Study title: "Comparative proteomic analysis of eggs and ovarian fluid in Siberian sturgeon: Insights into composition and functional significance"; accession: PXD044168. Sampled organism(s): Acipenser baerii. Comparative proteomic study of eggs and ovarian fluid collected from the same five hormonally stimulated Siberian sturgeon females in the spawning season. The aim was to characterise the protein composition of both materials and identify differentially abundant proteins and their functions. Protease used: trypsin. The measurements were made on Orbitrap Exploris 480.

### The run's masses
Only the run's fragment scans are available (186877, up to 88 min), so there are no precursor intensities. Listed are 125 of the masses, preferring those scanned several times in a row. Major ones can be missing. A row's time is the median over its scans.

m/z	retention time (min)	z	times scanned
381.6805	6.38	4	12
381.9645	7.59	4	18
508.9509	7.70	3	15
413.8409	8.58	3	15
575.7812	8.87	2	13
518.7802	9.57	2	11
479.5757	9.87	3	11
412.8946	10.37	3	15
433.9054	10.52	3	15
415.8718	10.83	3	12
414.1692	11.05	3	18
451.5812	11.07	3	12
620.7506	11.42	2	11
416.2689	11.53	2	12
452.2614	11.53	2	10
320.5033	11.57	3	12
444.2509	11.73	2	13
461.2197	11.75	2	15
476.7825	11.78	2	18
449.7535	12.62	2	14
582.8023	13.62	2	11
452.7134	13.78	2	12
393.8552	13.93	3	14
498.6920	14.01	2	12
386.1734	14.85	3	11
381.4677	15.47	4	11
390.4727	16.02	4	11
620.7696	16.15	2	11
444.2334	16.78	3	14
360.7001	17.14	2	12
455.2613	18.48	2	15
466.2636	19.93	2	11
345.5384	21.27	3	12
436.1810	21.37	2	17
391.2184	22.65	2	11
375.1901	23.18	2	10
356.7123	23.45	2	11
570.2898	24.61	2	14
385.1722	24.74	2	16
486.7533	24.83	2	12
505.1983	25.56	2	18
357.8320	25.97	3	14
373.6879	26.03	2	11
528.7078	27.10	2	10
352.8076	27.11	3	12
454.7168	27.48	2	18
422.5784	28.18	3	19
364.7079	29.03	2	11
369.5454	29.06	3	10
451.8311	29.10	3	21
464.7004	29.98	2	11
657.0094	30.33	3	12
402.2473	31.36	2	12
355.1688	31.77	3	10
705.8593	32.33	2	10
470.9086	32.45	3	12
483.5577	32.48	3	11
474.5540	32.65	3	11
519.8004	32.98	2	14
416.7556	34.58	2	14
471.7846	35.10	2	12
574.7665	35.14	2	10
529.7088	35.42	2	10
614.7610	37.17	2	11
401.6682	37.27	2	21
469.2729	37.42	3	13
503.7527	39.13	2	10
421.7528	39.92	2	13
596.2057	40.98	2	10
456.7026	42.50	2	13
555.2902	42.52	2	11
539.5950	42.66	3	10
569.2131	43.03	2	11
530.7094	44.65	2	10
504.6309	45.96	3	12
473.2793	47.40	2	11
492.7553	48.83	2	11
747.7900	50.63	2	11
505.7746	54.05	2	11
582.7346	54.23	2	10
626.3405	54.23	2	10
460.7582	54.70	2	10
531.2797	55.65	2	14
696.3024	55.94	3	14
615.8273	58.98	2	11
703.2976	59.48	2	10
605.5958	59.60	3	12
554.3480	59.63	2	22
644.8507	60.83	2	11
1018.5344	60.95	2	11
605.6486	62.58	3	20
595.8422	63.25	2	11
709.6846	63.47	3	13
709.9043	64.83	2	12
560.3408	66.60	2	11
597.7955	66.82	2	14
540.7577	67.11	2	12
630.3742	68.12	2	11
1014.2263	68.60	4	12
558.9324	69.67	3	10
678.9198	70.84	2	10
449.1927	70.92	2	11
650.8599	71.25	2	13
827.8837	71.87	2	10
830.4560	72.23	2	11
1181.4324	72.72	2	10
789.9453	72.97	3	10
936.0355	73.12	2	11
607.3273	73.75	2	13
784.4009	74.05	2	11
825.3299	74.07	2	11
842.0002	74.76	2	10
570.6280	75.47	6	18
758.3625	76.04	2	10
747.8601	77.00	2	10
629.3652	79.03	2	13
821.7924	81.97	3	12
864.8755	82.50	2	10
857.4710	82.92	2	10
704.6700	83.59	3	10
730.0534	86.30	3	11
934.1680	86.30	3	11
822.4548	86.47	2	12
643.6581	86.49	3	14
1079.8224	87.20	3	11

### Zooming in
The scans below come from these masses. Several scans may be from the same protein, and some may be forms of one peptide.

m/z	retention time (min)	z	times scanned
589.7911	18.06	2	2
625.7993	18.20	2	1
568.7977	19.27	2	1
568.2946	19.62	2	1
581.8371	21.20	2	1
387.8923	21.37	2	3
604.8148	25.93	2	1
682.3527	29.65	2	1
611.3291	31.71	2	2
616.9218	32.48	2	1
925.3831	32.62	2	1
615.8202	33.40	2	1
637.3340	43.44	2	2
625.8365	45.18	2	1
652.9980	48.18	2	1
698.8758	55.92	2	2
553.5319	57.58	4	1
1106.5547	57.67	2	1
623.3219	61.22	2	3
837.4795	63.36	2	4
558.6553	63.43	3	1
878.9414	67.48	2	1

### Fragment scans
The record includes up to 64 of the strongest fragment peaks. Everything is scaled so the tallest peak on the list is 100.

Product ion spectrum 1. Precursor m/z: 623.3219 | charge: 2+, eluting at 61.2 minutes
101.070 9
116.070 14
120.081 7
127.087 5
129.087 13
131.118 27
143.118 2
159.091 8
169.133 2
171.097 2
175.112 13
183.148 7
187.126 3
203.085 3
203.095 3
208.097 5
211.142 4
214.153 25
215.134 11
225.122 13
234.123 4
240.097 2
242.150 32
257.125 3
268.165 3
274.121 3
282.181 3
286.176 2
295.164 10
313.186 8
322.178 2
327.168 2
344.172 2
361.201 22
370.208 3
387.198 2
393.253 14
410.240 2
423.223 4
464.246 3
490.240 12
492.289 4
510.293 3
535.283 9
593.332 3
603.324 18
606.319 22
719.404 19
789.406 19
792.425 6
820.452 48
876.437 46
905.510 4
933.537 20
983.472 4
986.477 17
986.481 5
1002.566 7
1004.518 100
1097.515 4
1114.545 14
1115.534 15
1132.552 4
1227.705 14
Peak labels: imm(Q) at 101.070 | imm(W) at 159.091 | a2 at 214.153 | b2-NH3 at 225.122 | b2 at 242.150 | y2-NH3 at 344.172 | y2 at 361.201 | b3 at 370.208 | y3 at 490.240 | y4 at 603.324 | y5 at 789.406 | y6 at 876.437 | y7-H2O at 986.481 | y8-H2O at 1114.545 | y8-NH3 at 1115.534 | y8 at 1132.552
Potential peptides:
* LQQSWLEWR, very strong, 99%
From: Perilipin (EOD39_4928, A0A444UGI5, Acipenser ruthenus)
Likely interfering peptide: QIAITLAATSTR/2 at m/z 623.36, with b3 at 313.186 | y4 at 464.246 | y5 at 535.283 | y6 at 606.319 | y7 at 719.404 | y8 at 820.452 | y9 at 933.537

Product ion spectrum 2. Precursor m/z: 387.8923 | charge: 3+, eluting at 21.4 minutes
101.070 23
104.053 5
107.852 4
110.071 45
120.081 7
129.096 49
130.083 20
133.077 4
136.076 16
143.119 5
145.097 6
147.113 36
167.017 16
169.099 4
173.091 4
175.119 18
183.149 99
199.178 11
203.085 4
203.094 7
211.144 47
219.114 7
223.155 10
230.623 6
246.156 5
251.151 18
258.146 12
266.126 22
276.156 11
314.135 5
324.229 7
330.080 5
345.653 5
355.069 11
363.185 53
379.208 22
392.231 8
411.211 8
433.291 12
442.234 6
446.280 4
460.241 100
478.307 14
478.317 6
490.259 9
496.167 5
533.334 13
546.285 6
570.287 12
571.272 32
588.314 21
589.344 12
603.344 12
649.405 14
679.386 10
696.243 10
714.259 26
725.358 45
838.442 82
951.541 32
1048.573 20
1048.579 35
Peak labels: imm(Q) at 101.070 | imm(H) at 110.071 | y1 at 147.113 | y3-H2O++ at 173.091 | a2 at 183.149 | b2 at 211.144 | internal LH-CO at 223.155 | y4++ at 230.623 | internal LH at 251.151 | y2-H2O at 258.146 | internal HQ at 266.126 | y2 at 276.156 | internal PSE at 314.135 | b3 at 324.229 | y3 at 363.185 | internal LHQ at 379.208 | y7-NH3++ at 411.211 | y4-H2O at 442.234 | y4 at 460.241 | y5-H2O at 570.287 | y5-NH3 at 571.272 | internal PILHQ at 589.344 | y6 at 725.358 | y7 at 838.442 | y9 at 1048.579
Potential peptides:
* LPILHQPSEK, very strong, 99%
From: Perilipin (EOD39_4928, A0A444UGI5, Acipenser ruthenus)

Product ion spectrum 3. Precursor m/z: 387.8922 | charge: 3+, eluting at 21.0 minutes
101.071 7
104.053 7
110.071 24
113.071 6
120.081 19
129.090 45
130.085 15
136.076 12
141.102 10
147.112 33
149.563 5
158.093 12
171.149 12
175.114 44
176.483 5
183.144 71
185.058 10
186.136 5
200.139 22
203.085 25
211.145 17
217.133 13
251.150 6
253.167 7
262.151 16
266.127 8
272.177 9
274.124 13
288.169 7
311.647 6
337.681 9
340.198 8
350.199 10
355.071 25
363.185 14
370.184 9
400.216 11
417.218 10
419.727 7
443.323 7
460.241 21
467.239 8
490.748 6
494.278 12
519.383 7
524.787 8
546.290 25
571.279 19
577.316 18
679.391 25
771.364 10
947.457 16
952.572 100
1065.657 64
The same precursor as scan 2 and at about the same time. Shared peaks include scan 2's b2, y1, y3 and y4.
Peak labels: imm(Q) at 101.071 | imm(H) at 110.071 | y1-NH3 at 130.085 | y1 at 147.112 | b2 at 211.145 | y9+++ at 350.199 | y3 at 363.185 | y7++ at 419.727 | y4 at 460.241 | y9++ at 524.787 | y5-NH3 at 571.279
Potential peptides:
* LPILHQPSEK, very strong, 99%
From: Perilipin (EOD39_4928, A0A444UGI5, Acipenser ruthenus)

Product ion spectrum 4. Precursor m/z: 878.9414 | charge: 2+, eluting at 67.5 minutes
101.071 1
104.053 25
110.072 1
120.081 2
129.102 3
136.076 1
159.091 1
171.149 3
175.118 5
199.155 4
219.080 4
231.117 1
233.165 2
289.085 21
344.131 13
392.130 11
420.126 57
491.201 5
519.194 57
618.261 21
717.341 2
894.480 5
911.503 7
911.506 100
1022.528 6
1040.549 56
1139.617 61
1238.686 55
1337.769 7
Peak labels: imm(Q) at 101.071 | imm(M) at 104.053 | y1 at 175.118 | internal MV at 231.117 | b2 at 289.085 | a3 at 392.130 | b3 at 420.126 | a4 at 491.201 | b4 at 519.194 | b5 at 618.261 | y8-NH3 at 894.480 | y8 at 911.506 | y9 at 1040.549 | y10 at 1139.617 | y11 at 1238.686
Potential peptides:
* (ac)-MDMVVVEPQQNVVAR, very strong, 99%
From: Perilipin (EOD39_4928, A0A444UGI5, Acipenser ruthenus)

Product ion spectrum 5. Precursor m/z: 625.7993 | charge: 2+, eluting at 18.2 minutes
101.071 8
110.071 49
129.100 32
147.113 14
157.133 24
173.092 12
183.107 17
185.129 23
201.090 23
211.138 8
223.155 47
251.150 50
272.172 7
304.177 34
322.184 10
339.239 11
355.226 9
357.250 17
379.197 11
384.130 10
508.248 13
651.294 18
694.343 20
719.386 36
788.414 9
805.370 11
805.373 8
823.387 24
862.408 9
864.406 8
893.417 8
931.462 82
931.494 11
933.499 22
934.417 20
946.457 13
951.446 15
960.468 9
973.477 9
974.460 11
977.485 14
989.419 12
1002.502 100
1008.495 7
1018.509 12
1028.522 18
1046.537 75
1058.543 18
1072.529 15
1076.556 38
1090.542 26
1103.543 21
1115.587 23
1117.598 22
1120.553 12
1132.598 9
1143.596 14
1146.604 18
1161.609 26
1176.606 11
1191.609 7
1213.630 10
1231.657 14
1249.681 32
Peak labels: imm(Q) at 101.071 | y1 at 147.113 | a2 at 173.092 | b2 at 201.090 | y3 at 379.197 | y4 at 508.248 | y6 at 694.343 | y7-H2O at 805.373 | y7 at 823.387 | y8-NH3 at 934.417 | y8 at 951.446 | y10-H2O at 1103.543
Potential peptides:
* EAVQESVEMTK, strong, 90%
From: a variant or close relative of Perilipin (EOD39_4928, A0A444UGI5, Acipenser ruthenus)

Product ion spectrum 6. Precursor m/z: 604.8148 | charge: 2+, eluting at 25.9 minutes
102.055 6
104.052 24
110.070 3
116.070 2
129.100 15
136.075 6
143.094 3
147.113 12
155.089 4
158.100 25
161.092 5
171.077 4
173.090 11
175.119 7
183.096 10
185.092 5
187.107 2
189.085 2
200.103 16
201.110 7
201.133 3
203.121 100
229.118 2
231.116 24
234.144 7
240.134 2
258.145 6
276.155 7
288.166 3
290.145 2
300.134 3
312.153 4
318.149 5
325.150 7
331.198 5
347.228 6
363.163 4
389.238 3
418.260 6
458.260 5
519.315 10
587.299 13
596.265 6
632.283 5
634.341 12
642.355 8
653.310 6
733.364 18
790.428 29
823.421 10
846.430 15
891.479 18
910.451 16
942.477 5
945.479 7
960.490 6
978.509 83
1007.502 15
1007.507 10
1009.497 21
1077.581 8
Peak labels: imm(M) at 104.052 | y1 at 147.113 | internal ST-CO at 161.092 | internal ST-H2O at 171.077 | internal TA at 173.090 | internal VS at 187.107 | internal ST at 189.085 | a2 at 203.121 | b2 at 231.116 | y2 at 234.144 | internal TGV-H2O at 240.134 | internal TGV at 258.145 | b3-H2O at 300.134 | b3 at 318.149 | y3 at 347.228 | y5 at 519.315 | y6 at 634.341 | y8 at 790.428 | y9 at 891.479 | y10-H2O at 960.490 | y10 at 978.509 | y11 at 1077.581
Potential peptides:
* MVSTGVDTALSK, very strong, 99%
From: Perilipin (EOD39_4928, A0A444UGI5, Acipenser ruthenus)

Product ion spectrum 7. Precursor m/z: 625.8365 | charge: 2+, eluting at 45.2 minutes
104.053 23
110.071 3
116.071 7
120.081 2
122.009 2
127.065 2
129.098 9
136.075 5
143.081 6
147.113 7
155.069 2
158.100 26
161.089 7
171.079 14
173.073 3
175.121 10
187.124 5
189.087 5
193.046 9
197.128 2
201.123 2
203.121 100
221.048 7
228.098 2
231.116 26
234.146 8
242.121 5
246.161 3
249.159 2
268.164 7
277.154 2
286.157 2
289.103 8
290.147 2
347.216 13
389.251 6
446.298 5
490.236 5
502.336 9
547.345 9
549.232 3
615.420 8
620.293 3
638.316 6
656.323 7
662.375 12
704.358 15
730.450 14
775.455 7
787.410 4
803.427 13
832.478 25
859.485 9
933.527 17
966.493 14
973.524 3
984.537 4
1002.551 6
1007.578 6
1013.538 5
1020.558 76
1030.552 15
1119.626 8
Peak labels: imm(M) at 104.053 | y1 at 147.113 | internal ST at 189.087 | internal TV at 201.123 | a2 at 203.121 | b2 at 231.116 | y2 at 234.146 | y4 at 446.298 | y5 at 547.345 | y6 at 662.375 | y7 at 775.455 | y8 at 832.478 | y9 at 933.527 | y10-H2O at 1002.551 | y10 at 1020.558 | y11 at 1119.626
Potential peptides:
* MVSTGLDTVLSK, very strong, 99%
From: a variant or close relative of Perilipin (EOD39_4928, A0A444UGI5, Acipenser ruthenus)
Likely interfering peptide: C(mmts)AGNEDIITLR/2 at m/z 625.80, with y1 at 175.121 | y3 at 389.251 | y4 at 502.336 | y5 at 615.420 | y6 at 730.450 | y7 at 859.485 | y9 at 1030.552

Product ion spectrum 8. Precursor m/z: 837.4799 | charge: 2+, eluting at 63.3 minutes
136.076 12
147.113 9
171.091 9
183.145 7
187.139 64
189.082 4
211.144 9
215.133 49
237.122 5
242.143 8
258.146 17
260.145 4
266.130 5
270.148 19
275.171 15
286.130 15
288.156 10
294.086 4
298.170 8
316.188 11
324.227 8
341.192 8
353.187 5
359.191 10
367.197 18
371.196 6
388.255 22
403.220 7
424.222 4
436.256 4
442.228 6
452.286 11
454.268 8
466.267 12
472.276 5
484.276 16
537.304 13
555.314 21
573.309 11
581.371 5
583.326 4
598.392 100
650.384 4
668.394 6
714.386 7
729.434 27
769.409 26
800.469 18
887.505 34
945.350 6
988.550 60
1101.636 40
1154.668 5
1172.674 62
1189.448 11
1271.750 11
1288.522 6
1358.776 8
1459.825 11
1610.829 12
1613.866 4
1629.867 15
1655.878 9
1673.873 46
Peak labels: y1 at 147.113 | internal PI at 211.144 | y2-NH3 at 258.146 | y2 at 275.171 | internal TSV at 288.156 | b3 at 316.188 | internal PII at 324.227 | internal TSVA at 359.191 | y3 at 388.255 | b4 at 403.220 | internal PIIQ at 452.286 | b5-H2O at 484.276 | b6-H2O at 555.314 | y5-NH3 at 581.371 | y5 at 598.392 | b7-H2O at 668.394 | y6 at 729.434 | y7 at 800.469 | y8 at 887.505 | y9 at 988.550 | y10 at 1101.636 | y11-H2O at 1154.668 | y11 at 1172.674 | y12 at 1271.750 | y13 at 1358.776 | y14 at 1459.825
Potential peptides:
* TITSVALTSAMPIIQK, very strong, 99%
From: Perilipin (EOD39_4928, A0A444UGI5, Acipenser ruthenus)

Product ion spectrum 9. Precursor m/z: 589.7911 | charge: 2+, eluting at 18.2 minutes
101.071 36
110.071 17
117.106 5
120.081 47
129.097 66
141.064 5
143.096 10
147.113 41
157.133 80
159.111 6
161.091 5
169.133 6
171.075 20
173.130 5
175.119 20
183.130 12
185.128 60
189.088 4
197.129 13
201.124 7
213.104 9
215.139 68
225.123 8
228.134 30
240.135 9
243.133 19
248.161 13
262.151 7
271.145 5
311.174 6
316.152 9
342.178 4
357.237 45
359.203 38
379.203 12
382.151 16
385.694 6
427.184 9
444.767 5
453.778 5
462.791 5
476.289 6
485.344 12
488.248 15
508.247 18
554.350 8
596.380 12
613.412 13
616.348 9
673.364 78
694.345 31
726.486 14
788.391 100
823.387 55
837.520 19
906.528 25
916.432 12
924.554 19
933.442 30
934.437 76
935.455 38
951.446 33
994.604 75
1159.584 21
Peak labels: a2 at 101.071 | y1 at 147.113 | b3 at 228.134 | y2 at 248.161 | internal ESV at 316.152 | y3 at 379.203 | y4 at 508.247 | y6 at 694.345 | y7 at 823.387 | y8-H2O at 933.442 | y8 at 951.446
Potential peptides:
* GAVQESVEMTK, very strong, 99%
From: Perilipin (EOD39_4928, A0A444UGI5, Acipenser ruthenus)

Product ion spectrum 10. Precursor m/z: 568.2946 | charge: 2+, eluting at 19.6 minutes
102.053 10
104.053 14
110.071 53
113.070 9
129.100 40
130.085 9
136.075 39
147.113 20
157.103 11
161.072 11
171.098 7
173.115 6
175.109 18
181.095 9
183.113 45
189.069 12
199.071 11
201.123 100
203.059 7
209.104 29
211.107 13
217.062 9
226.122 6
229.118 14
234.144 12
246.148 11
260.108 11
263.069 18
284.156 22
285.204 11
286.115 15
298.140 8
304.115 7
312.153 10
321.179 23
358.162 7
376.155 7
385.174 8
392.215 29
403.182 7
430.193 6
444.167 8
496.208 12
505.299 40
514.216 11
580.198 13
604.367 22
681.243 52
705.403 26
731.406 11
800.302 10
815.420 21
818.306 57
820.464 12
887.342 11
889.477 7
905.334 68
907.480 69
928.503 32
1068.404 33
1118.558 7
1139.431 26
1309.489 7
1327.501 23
Peak labels: a1 at 102.053 | y1-NH3 at 130.085 | y1 at 147.113 | a2 at 201.123 | b2-H2O at 211.107 | b2 at 229.118 | y2 at 234.144 | b3-H2O at 298.140 | internal SDT at 304.115 | y3 at 321.179 | y4 at 392.215 | internal VSDT at 403.182 | y5 at 505.299 | b5-H2O at 514.216 | y6 at 604.367 | y7 at 705.403 | b8 at 815.420 | y9-H2O at 889.477 | y9 at 907.480
Potential peptides:
* EVSDTVLASSK, very strong, 99%
From: Perilipin (EOD39_4928, A0A444UGI5, Acipenser ruthenus)

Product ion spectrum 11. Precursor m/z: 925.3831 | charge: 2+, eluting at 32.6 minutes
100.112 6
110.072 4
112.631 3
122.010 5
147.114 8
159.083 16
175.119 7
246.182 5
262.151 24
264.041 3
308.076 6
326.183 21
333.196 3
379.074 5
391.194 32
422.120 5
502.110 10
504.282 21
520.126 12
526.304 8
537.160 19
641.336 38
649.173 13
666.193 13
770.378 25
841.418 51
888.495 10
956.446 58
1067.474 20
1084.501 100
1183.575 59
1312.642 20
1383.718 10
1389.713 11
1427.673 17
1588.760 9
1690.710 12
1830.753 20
Peak labels: imm(H) at 110.072 | y1 at 175.119 | y2 at 262.151 | b3 at 308.076 | internal C(mmts)ND at 379.074 | y3 at 391.194 | b4 at 422.120 | y4 at 504.282 | b5-NH3 at 520.126 | y5 at 641.336 | b6 at 666.193 | y6 at 770.378 | y7 at 841.418 | y8 at 956.446 | y9-NH3 at 1067.474 | y9 at 1084.501 | y10 at 1183.575 | y14 at 1690.710
Potential peptides:
* TGC(mmts)NDEVQDAEHIESR with an M+1 precursor, very strong, 99%
From: a variant or close relative of Perilipin (EOD39_4928, A0A444UGI5, Acipenser ruthenus)

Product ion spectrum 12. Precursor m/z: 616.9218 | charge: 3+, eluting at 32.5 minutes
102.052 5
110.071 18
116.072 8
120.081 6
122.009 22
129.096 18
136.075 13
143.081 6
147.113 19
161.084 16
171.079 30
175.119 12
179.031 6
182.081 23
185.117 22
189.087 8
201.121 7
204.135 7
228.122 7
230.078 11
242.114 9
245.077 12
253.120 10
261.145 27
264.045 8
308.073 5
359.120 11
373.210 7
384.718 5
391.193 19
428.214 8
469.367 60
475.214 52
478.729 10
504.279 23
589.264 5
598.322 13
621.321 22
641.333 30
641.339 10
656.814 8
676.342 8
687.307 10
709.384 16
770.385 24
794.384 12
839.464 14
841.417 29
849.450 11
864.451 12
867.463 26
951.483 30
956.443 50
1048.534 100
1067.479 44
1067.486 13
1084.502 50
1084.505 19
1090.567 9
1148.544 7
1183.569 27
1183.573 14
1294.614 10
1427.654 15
Peak labels: imm(H) at 110.071 | y1 at 175.119 | b3 at 308.073 | internal NDE at 359.120 | y3 at 391.193 | y8++ at 478.729 | y4 at 504.279 | y5 at 641.339 | y11++ at 656.814 | y6 at 770.385 | y7 at 841.417 | y8 at 956.443 | y9-NH3 at 1067.479 | y9 at 1084.502 | y10 at 1183.569 | y11-H2O at 1294.614 | y12 at 1427.654
Potential peptides:
* TGC(mmts)NDEVQDAEHIESR, very strong, 99%
From: a variant or close relative of Perilipin (EOD39_4928, A0A444UGI5, Acipenser ruthenus)

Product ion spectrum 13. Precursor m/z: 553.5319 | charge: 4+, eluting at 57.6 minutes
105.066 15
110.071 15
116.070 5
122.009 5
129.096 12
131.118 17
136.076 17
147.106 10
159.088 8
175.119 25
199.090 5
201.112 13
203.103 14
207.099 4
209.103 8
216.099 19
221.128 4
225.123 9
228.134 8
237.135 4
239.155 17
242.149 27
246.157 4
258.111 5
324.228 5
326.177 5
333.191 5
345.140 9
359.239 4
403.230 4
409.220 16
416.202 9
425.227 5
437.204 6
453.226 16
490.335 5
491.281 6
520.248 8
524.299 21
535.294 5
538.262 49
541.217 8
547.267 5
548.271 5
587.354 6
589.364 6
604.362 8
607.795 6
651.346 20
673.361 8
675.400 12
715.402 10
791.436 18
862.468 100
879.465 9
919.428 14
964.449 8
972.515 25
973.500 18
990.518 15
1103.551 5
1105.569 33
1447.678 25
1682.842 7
Peak labels: imm(H) at 110.071 | imm(Y) at 136.076 | y1 at 175.119 | b2 at 216.099 | y2 at 246.157 | y5++ at 326.177 | b3 at 345.140 | y3 at 409.220 | y4-H2O at 520.248 | y4 at 538.262 | y5 at 651.346 | y7 at 879.465 | b13 at 1447.678 | y14 at 1682.842
Potential peptides:
* SQEAISELHHTVDLIEYAR, very strong, 99%
From: Perilipin (EOD39_4928, A0A444UGI5, Acipenser ruthenus)

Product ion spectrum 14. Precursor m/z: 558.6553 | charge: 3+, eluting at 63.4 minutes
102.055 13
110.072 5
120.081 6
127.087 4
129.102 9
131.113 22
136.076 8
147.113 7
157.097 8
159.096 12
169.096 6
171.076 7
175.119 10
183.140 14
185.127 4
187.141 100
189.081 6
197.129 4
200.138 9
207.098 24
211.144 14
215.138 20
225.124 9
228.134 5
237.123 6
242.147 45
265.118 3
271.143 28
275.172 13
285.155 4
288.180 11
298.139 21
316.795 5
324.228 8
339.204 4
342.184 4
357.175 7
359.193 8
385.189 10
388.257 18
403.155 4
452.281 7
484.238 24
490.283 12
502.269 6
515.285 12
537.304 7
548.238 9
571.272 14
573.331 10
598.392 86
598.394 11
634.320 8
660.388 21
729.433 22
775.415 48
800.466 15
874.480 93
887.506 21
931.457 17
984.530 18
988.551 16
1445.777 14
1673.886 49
The same neutral mass as scan 8, in a different charge state and at about the same time. Recurring here: that scan's y1, y2, y3, y5, y6, y7, y8 and y9.
Peak labels: y1-H2O at 129.102 | y1 at 147.113 | a2 at 187.141 | b2-H2O at 197.129 | b2 at 215.138 | y2 at 275.172 | internal PII at 324.228 | internal MPI at 342.184 | internal TSVA at 359.193 | y3 at 388.257 | b6 at 573.331 | y5 at 598.392 | y6 at 729.433 | y7 at 800.466 | b9 at 874.480 | y8 at 887.506 | y9 at 988.551
Potential peptides:
* TITSVALTSAMPIIQK, very strong, 99%
From: Perilipin (EOD39_4928, A0A444UGI5, Acipenser ruthenus)

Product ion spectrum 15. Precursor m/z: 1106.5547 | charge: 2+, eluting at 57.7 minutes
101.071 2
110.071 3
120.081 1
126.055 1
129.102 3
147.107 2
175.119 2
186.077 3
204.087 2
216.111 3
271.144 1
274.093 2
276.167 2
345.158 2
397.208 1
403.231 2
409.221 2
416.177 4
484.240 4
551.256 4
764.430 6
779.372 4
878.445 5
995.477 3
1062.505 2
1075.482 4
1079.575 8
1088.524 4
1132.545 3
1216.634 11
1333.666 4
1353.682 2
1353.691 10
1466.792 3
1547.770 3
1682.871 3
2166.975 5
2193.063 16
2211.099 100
Peak labels: imm(Q) at 101.071 | imm(H) at 110.071 | y1 at 175.119 | y3 at 409.221 | b4 at 416.177 | y6 at 764.430 | b9 at 995.477 | y9 at 1079.575 | b10 at 1132.545 | y10 at 1216.634 | y11 at 1353.691 | y12 at 1466.792 | parent at 2211.099
Potential peptides:
* SQEAISELHHTVDLIEYAR with an M+1 precursor, very strong, 99%
From: Perilipin (EOD39_4928, A0A444UGI5, Acipenser ruthenus)

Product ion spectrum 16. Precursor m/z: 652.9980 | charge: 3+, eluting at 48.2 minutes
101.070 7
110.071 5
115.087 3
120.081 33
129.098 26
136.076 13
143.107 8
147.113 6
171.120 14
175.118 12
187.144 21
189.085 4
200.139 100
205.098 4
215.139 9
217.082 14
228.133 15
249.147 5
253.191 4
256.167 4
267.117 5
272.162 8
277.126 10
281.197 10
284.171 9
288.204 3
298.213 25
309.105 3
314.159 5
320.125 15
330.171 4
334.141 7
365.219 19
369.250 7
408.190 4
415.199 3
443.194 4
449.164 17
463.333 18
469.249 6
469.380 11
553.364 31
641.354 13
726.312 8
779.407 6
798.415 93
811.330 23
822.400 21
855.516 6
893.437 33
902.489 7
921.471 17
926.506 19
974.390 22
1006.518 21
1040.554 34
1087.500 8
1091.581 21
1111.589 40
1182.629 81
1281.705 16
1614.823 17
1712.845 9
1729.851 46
Peak labels: imm(F) at 120.081 | imm(Y) at 136.076 | y1 at 175.118 | a2 at 200.139 | internal GF at 205.098 | b2 at 228.133 | y2 at 288.204 | internal DGF at 320.125 | internal GFE at 334.141 | internal DGFE at 449.164 | y11++ at 641.354 | y13++ at 779.407 | y6 at 798.415 | y7 at 926.506 | y8 at 1040.554 | y9 at 1111.589 | y10 at 1182.629 | y11 at 1281.705 | y14 at 1614.823 | y15-NH3 at 1712.845 | y15 at 1729.851
Potential peptides:
* NIDGFEVAANKPSYYIR, very strong, 99%
From: Perilipin (EOD39_4928, A0A444UGI5, Acipenser ruthenus)

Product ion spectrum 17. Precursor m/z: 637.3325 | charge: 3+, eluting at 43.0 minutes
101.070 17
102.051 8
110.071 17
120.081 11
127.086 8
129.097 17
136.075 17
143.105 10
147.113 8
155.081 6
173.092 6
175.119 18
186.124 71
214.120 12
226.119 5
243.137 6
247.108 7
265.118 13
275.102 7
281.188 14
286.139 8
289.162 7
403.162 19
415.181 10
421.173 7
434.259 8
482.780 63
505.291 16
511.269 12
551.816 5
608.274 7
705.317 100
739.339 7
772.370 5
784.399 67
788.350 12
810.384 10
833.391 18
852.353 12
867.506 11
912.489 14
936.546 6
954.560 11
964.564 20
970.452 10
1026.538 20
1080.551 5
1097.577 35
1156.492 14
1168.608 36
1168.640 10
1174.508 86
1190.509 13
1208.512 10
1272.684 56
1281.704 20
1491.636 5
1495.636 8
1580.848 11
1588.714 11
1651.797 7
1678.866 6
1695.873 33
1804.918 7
Peak labels: imm(Y) at 136.075 | y1 at 175.119 | a2 at 186.124 | b2 at 214.120 | internal DGL at 286.139 | internal DGLE at 415.181 | y6 at 784.399 | y7 at 912.489 | y8 at 1026.538 | y9-NH3 at 1080.551 | y9 at 1097.577 | y10 at 1168.608 | y11 at 1281.704 | y14 at 1580.848 | y15-NH3 at 1678.866 | y15 at 1695.873
Potential peptides:
* NVDGLELAANKPSYYVR with an M+1 precursor, very strong, 99%
From: a variant or close relative of Perilipin (EOD39_4928, A0A444UGI5, Acipenser ruthenus)

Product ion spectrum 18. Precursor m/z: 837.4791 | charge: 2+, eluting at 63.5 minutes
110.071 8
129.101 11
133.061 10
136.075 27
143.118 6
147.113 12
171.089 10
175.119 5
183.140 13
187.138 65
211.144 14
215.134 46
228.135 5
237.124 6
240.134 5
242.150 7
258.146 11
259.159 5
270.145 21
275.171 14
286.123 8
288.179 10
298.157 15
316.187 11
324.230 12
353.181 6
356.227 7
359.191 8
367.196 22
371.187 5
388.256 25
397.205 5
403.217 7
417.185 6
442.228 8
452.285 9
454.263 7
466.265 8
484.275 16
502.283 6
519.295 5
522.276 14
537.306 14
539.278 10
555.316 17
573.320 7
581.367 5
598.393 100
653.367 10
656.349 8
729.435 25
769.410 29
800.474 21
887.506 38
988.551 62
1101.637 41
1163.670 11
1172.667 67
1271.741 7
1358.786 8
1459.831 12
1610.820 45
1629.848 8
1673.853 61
The same neutral mass as scan 14, at another charge and at about the same time. Shared peaks include scan 14's y1, y2, y3, y5, y6, y7, y8 and y9.
Peak labels: y1-H2O at 129.101 | y1 at 147.113 | internal PI at 211.144 | internal IQ at 242.150 | y2-NH3 at 258.146 | y2 at 275.171 | b3 at 316.187 | internal PII at 324.230 | internal TSVA at 359.191 | y3 at 388.256 | b4 at 403.217 | internal PIIQ at 452.285 | b5-H2O at 484.275 | b5 at 502.283 | b6-H2O at 555.316 | b6 at 573.320 | y5-NH3 at 581.367 | y5 at 598.393 | y6 at 729.435 | y7 at 800.474 | y8 at 887.506 | y9 at 988.551 | y10 at 1101.637 | y11 at 1172.667 | y12 at 1271.741 | y13 at 1358.786 | y14 at 1459.831
Potential peptides:
* TITSVALTSAMPIIQK, very strong, 99%
From: Perilipin (EOD39_4928, A0A444UGI5, Acipenser ruthenus)

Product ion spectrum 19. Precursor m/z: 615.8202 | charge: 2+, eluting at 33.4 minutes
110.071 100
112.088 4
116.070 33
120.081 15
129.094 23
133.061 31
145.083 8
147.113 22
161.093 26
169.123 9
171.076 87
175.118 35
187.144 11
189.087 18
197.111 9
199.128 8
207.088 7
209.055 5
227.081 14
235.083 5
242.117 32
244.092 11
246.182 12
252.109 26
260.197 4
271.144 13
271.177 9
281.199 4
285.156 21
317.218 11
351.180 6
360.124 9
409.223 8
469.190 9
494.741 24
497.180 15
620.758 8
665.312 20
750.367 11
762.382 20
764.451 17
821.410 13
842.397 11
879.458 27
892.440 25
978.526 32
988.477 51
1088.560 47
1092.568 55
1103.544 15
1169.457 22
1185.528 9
Peak labels: imm(H) at 110.071 | imm(R-NH3) at 112.088 | y1 at 175.118 | b2-NH3 at 235.083 | b2 at 252.109 | b3 at 351.180 | y3 at 409.223 | b7 at 821.410 | y7 at 879.458 | y8 at 978.526 | y9 at 1092.568
Potential peptides:
* HNVDLIEYAR with an M+1 precursor, very strong, 99%
From: a variant or close relative of Perilipin (EOD39_4928, A0A444UGI5, Acipenser ruthenus)

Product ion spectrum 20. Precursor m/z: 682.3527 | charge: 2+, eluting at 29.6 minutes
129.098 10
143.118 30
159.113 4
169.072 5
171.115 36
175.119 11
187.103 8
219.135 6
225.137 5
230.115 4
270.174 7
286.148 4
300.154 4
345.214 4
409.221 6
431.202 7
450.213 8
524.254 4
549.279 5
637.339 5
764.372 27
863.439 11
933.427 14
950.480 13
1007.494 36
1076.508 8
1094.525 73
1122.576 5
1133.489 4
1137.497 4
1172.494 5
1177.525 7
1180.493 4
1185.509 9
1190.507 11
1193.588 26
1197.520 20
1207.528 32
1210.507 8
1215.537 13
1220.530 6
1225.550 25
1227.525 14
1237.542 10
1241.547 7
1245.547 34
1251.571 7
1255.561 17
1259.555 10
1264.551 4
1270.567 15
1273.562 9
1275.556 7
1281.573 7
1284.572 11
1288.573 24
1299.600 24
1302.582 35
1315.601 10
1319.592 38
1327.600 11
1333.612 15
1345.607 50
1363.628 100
Peak labels: a2 at 143.118 | b2 at 171.115 | y1 at 175.119 | y4 at 450.213 | y5 at 549.279 | y7 at 764.372 | y8 at 863.439 | y9 at 950.480 | y10 at 1007.494 | y11-H2O at 1076.508 | y11 at 1094.525 | y12 at 1193.588
Potential peptides:
* AVVSGSVNTVMGSR, very strong, 99%
From: Perilipin (EOD39_4928, A0A444UGI5, Acipenser ruthenus)

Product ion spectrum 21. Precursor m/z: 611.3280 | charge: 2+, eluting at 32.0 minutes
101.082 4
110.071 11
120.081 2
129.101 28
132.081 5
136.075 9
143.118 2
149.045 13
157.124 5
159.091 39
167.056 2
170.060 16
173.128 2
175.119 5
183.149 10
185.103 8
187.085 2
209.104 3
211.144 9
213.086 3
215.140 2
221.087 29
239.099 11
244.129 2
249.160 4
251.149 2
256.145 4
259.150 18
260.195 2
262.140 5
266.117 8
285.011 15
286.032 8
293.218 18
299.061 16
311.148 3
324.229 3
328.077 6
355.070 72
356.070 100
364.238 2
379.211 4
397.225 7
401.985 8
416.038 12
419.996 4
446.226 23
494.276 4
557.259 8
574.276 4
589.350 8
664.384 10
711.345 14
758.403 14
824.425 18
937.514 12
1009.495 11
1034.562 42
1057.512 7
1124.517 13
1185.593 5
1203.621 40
Peak labels: imm(H) at 110.071 | y1-H2O at 129.101 | imm(W) at 159.091 | y2-H2O at 244.129 | a2 at 256.145 | y2 at 262.140 | internal PIL at 324.229 | b3-H2O at 379.211 | b3 at 397.225 | y4 at 446.226 | y5-NH3 at 557.259 | internal PILHQ at 589.350 | y6 at 711.345 | b6-NH3 at 758.403 | y7 at 824.425 | y8 at 937.514 | y9 at 1034.562 | b9-NH3 at 1057.512
Potential peptides:
* WPILHQPSDK with an M+1 precursor, very strong, 99%
From: a variant or close relative of Perilipin (EOD39_4928, A0A444UGI5, Acipenser ruthenus)

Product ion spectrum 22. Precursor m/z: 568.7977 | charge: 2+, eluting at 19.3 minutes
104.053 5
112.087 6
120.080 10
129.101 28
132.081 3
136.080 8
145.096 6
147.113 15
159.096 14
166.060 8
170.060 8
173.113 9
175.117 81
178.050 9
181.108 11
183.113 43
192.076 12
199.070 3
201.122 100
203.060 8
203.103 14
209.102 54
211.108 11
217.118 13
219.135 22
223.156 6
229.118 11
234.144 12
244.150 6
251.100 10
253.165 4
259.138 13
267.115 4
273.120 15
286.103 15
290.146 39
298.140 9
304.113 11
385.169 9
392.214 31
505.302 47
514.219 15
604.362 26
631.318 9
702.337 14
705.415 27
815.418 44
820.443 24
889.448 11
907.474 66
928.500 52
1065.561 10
Peak labels: y1-H2O at 129.101 | y1 at 147.113 | a2 at 201.122 | b2-H2O at 211.108 | y2-NH3 at 217.118 | b2 at 229.118 | y2 at 234.144 | y5-H2O++ at 244.150 | internal SDT-H2O at 286.103 | b3-H2O at 298.140 | internal SDT at 304.113 | y4 at 392.214 | y5 at 505.302 | b5-H2O at 514.219 | y6 at 604.362 | y7 at 705.415 | b8 at 815.418 | y8 at 820.443 | y9 at 907.474
Potential peptides:
* EVSDTVLASSK with an M+1 precursor, very strong, 99%
From: Perilipin (EOD39_4928, A0A444UGI5, Acipenser ruthenus)

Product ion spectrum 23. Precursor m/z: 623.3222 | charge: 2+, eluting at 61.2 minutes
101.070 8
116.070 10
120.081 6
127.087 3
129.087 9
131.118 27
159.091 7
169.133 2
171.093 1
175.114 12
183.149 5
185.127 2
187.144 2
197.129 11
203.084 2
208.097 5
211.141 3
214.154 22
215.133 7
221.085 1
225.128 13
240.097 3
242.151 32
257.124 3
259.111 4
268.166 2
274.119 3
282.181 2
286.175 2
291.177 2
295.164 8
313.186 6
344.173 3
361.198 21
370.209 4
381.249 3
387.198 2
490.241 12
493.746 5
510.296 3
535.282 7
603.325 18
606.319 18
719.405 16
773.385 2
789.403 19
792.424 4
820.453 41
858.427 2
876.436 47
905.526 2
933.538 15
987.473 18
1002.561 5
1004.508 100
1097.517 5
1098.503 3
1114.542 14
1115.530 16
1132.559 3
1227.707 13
The same precursor as scan 1 and at about the same time. The peaks in common include scan 1's b2, b3, y2, y3, y4, y5, y6 and y8.
Peak labels: imm(Q) at 101.070 | imm(W) at 159.091 | a2 at 214.154 | b2 at 242.151 | internal QQ at 257.124 | internal SW at 274.119 | y2-NH3 at 344.173 | y2 at 361.198 | b3 at 370.209 | y3 at 490.241 | y7-H2O++ at 493.746 | y4 at 603.325 | y5 at 789.403 | y6-H2O at 858.427 | y6 at 876.436 | y7-NH3 at 987.473 | y8-H2O at 1114.542 | y8-NH3 at 1115.530 | y8 at 1132.559
Potential peptides:
* LQQSWLEWR, very strong, 99%
From: Perilipin (EOD39_4928, A0A444UGI5, Acipenser ruthenus)
Likely interfering peptide: QIAITLAATSTR/2 at m/z 623.36, with b3 at 313.186 | y5 at 535.282 | y6 at 606.319 | y7 at 719.405 | y8 at 820.453 | y9 at 933.538

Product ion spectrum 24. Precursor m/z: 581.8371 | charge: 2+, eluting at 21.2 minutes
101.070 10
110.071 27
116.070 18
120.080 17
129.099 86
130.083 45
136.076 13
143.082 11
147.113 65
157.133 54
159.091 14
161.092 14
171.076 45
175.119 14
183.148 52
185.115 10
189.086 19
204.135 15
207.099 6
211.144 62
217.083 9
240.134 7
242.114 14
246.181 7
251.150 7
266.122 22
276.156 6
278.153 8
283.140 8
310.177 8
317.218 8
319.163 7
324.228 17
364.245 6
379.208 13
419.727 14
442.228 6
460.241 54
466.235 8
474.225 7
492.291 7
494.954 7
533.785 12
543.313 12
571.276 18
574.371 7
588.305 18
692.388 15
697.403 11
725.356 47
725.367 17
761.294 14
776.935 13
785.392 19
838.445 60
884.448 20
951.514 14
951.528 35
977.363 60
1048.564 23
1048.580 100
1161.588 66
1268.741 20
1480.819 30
Peak labels: imm(Q) at 101.070 | imm(H) at 110.071 | y1 at 147.113 | a2 at 183.148 | b2 at 211.144 | y2 at 276.156 | b3 at 324.228 | internal LHQ at 379.208 | y7++ at 419.727 | y4-H2O at 442.228 | y4 at 460.241 | internal ILHQ at 492.291 | y5-NH3 at 571.276 | b5 at 574.371 | y5 at 588.305 | y6 at 725.356 | y7 at 838.445 | y8 at 951.528 | y9 at 1048.580
Potential peptides:
* LPILHQPSEK with an M+1 precursor, very strong, 99%
From: Perilipin (EOD39_4928, A0A444UGI5, Acipenser ruthenus)

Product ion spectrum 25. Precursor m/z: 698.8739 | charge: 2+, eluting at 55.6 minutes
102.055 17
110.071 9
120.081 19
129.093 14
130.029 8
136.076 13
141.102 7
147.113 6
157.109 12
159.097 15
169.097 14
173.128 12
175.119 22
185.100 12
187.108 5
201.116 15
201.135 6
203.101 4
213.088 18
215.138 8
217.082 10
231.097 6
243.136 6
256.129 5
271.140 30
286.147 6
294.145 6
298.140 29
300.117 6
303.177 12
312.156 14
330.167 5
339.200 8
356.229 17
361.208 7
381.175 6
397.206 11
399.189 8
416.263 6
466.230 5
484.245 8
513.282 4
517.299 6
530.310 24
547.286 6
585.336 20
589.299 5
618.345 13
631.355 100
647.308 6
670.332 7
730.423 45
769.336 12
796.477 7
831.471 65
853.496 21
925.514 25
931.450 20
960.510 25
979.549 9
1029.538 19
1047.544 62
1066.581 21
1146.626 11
Peak labels: a1 at 102.055 | imm(F) at 120.081 | y1 at 147.113 | a2 at 203.101 | b2-H2O at 213.088 | b2 at 231.097 | b3-H2O at 312.156 | b3 at 330.167 | y3 at 361.208 | b4-H2O at 399.189 | y5 at 517.299 | y6 at 618.345 | b6-H2O at 647.308 | y9 at 979.549 | y10 at 1066.581
Potential peptides:
* ETVSFTITGVVDK with an M+1 precursor, very strong, 99%
From: Perilipin (EOD39_4928, A0A444UGI5, Acipenser ruthenus)

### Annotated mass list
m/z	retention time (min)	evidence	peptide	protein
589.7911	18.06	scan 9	GAVQESVEMTK	Perilipin (A0A444UGI5)
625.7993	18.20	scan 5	EAVQESVEMTK	a variant or close relative of Perilipin (A0A444UGI5)
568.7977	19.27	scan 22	EVSDTVLASSK with an M+1 precursor	Perilipin (A0A444UGI5)
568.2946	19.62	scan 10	EVSDTVLASSK	Perilipin (A0A444UGI5)
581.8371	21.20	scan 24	LPILHQPSEK with an M+1 precursor	Perilipin (A0A444UGI5)
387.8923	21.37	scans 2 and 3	LPILHQPSEK	Perilipin (A0A444UGI5)
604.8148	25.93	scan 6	MVSTGVDTALSK	Perilipin (A0A444UGI5)
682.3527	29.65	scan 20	AVVSGSVNTVMGSR	Perilipin (A0A444UGI5)
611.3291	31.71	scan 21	WPILHQPSDK with an M+1 precursor	a variant or close relative of Perilipin (A0A444UGI5)
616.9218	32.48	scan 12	TGC(mmts)NDEVQDAEHIESR	a variant or close relative of Perilipin (A0A444UGI5)
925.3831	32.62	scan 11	TGC(mmts)NDEVQDAEHIESR with an M+1 precursor	a variant or close relative of Perilipin (A0A444UGI5)
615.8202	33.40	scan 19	HNVDLIEYAR with an M+1 precursor	a variant or close relative of Perilipin (A0A444UGI5)
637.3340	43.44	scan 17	NVDGLELAANKPSYYVR with an M+1 precursor	a variant or close relative of Perilipin (A0A444UGI5)
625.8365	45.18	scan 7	MVSTGLDTVLSK	a variant or close relative of Perilipin (A0A444UGI5)
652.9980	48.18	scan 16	NIDGFEVAANKPSYYIR	Perilipin (A0A444UGI5)
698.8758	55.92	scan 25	ETVSFTITGVVDK with an M+1 precursor	Perilipin (A0A444UGI5)
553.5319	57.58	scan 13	SQEAISELHHTVDLIEYAR	Perilipin (A0A444UGI5)
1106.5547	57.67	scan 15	SQEAISELHHTVDLIEYAR with an M+1 precursor	Perilipin (A0A444UGI5)
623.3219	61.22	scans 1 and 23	LQQSWLEWR	Perilipin (A0A444UGI5)
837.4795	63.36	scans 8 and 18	TITSVALTSAMPIIQK	Perilipin (A0A444UGI5)
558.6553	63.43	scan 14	TITSVALTSAMPIIQK	Perilipin (A0A444UGI5)
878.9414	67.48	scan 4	(ac)-MDMVVVEPQQNVVAR	Perilipin (A0A444UGI5)

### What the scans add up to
- Scans 1, 2, 3, 4, 5, 6, 7, 8, 9, 10, 11, 12, 13, 14, 15, 16, 17, 18, 19, 20, 21, 22, 23, 24 and 25: 17 peptides of Perilipin (EOD39_4928, A0A444UGI5, Acipenser ruthenus) or of its close relatives.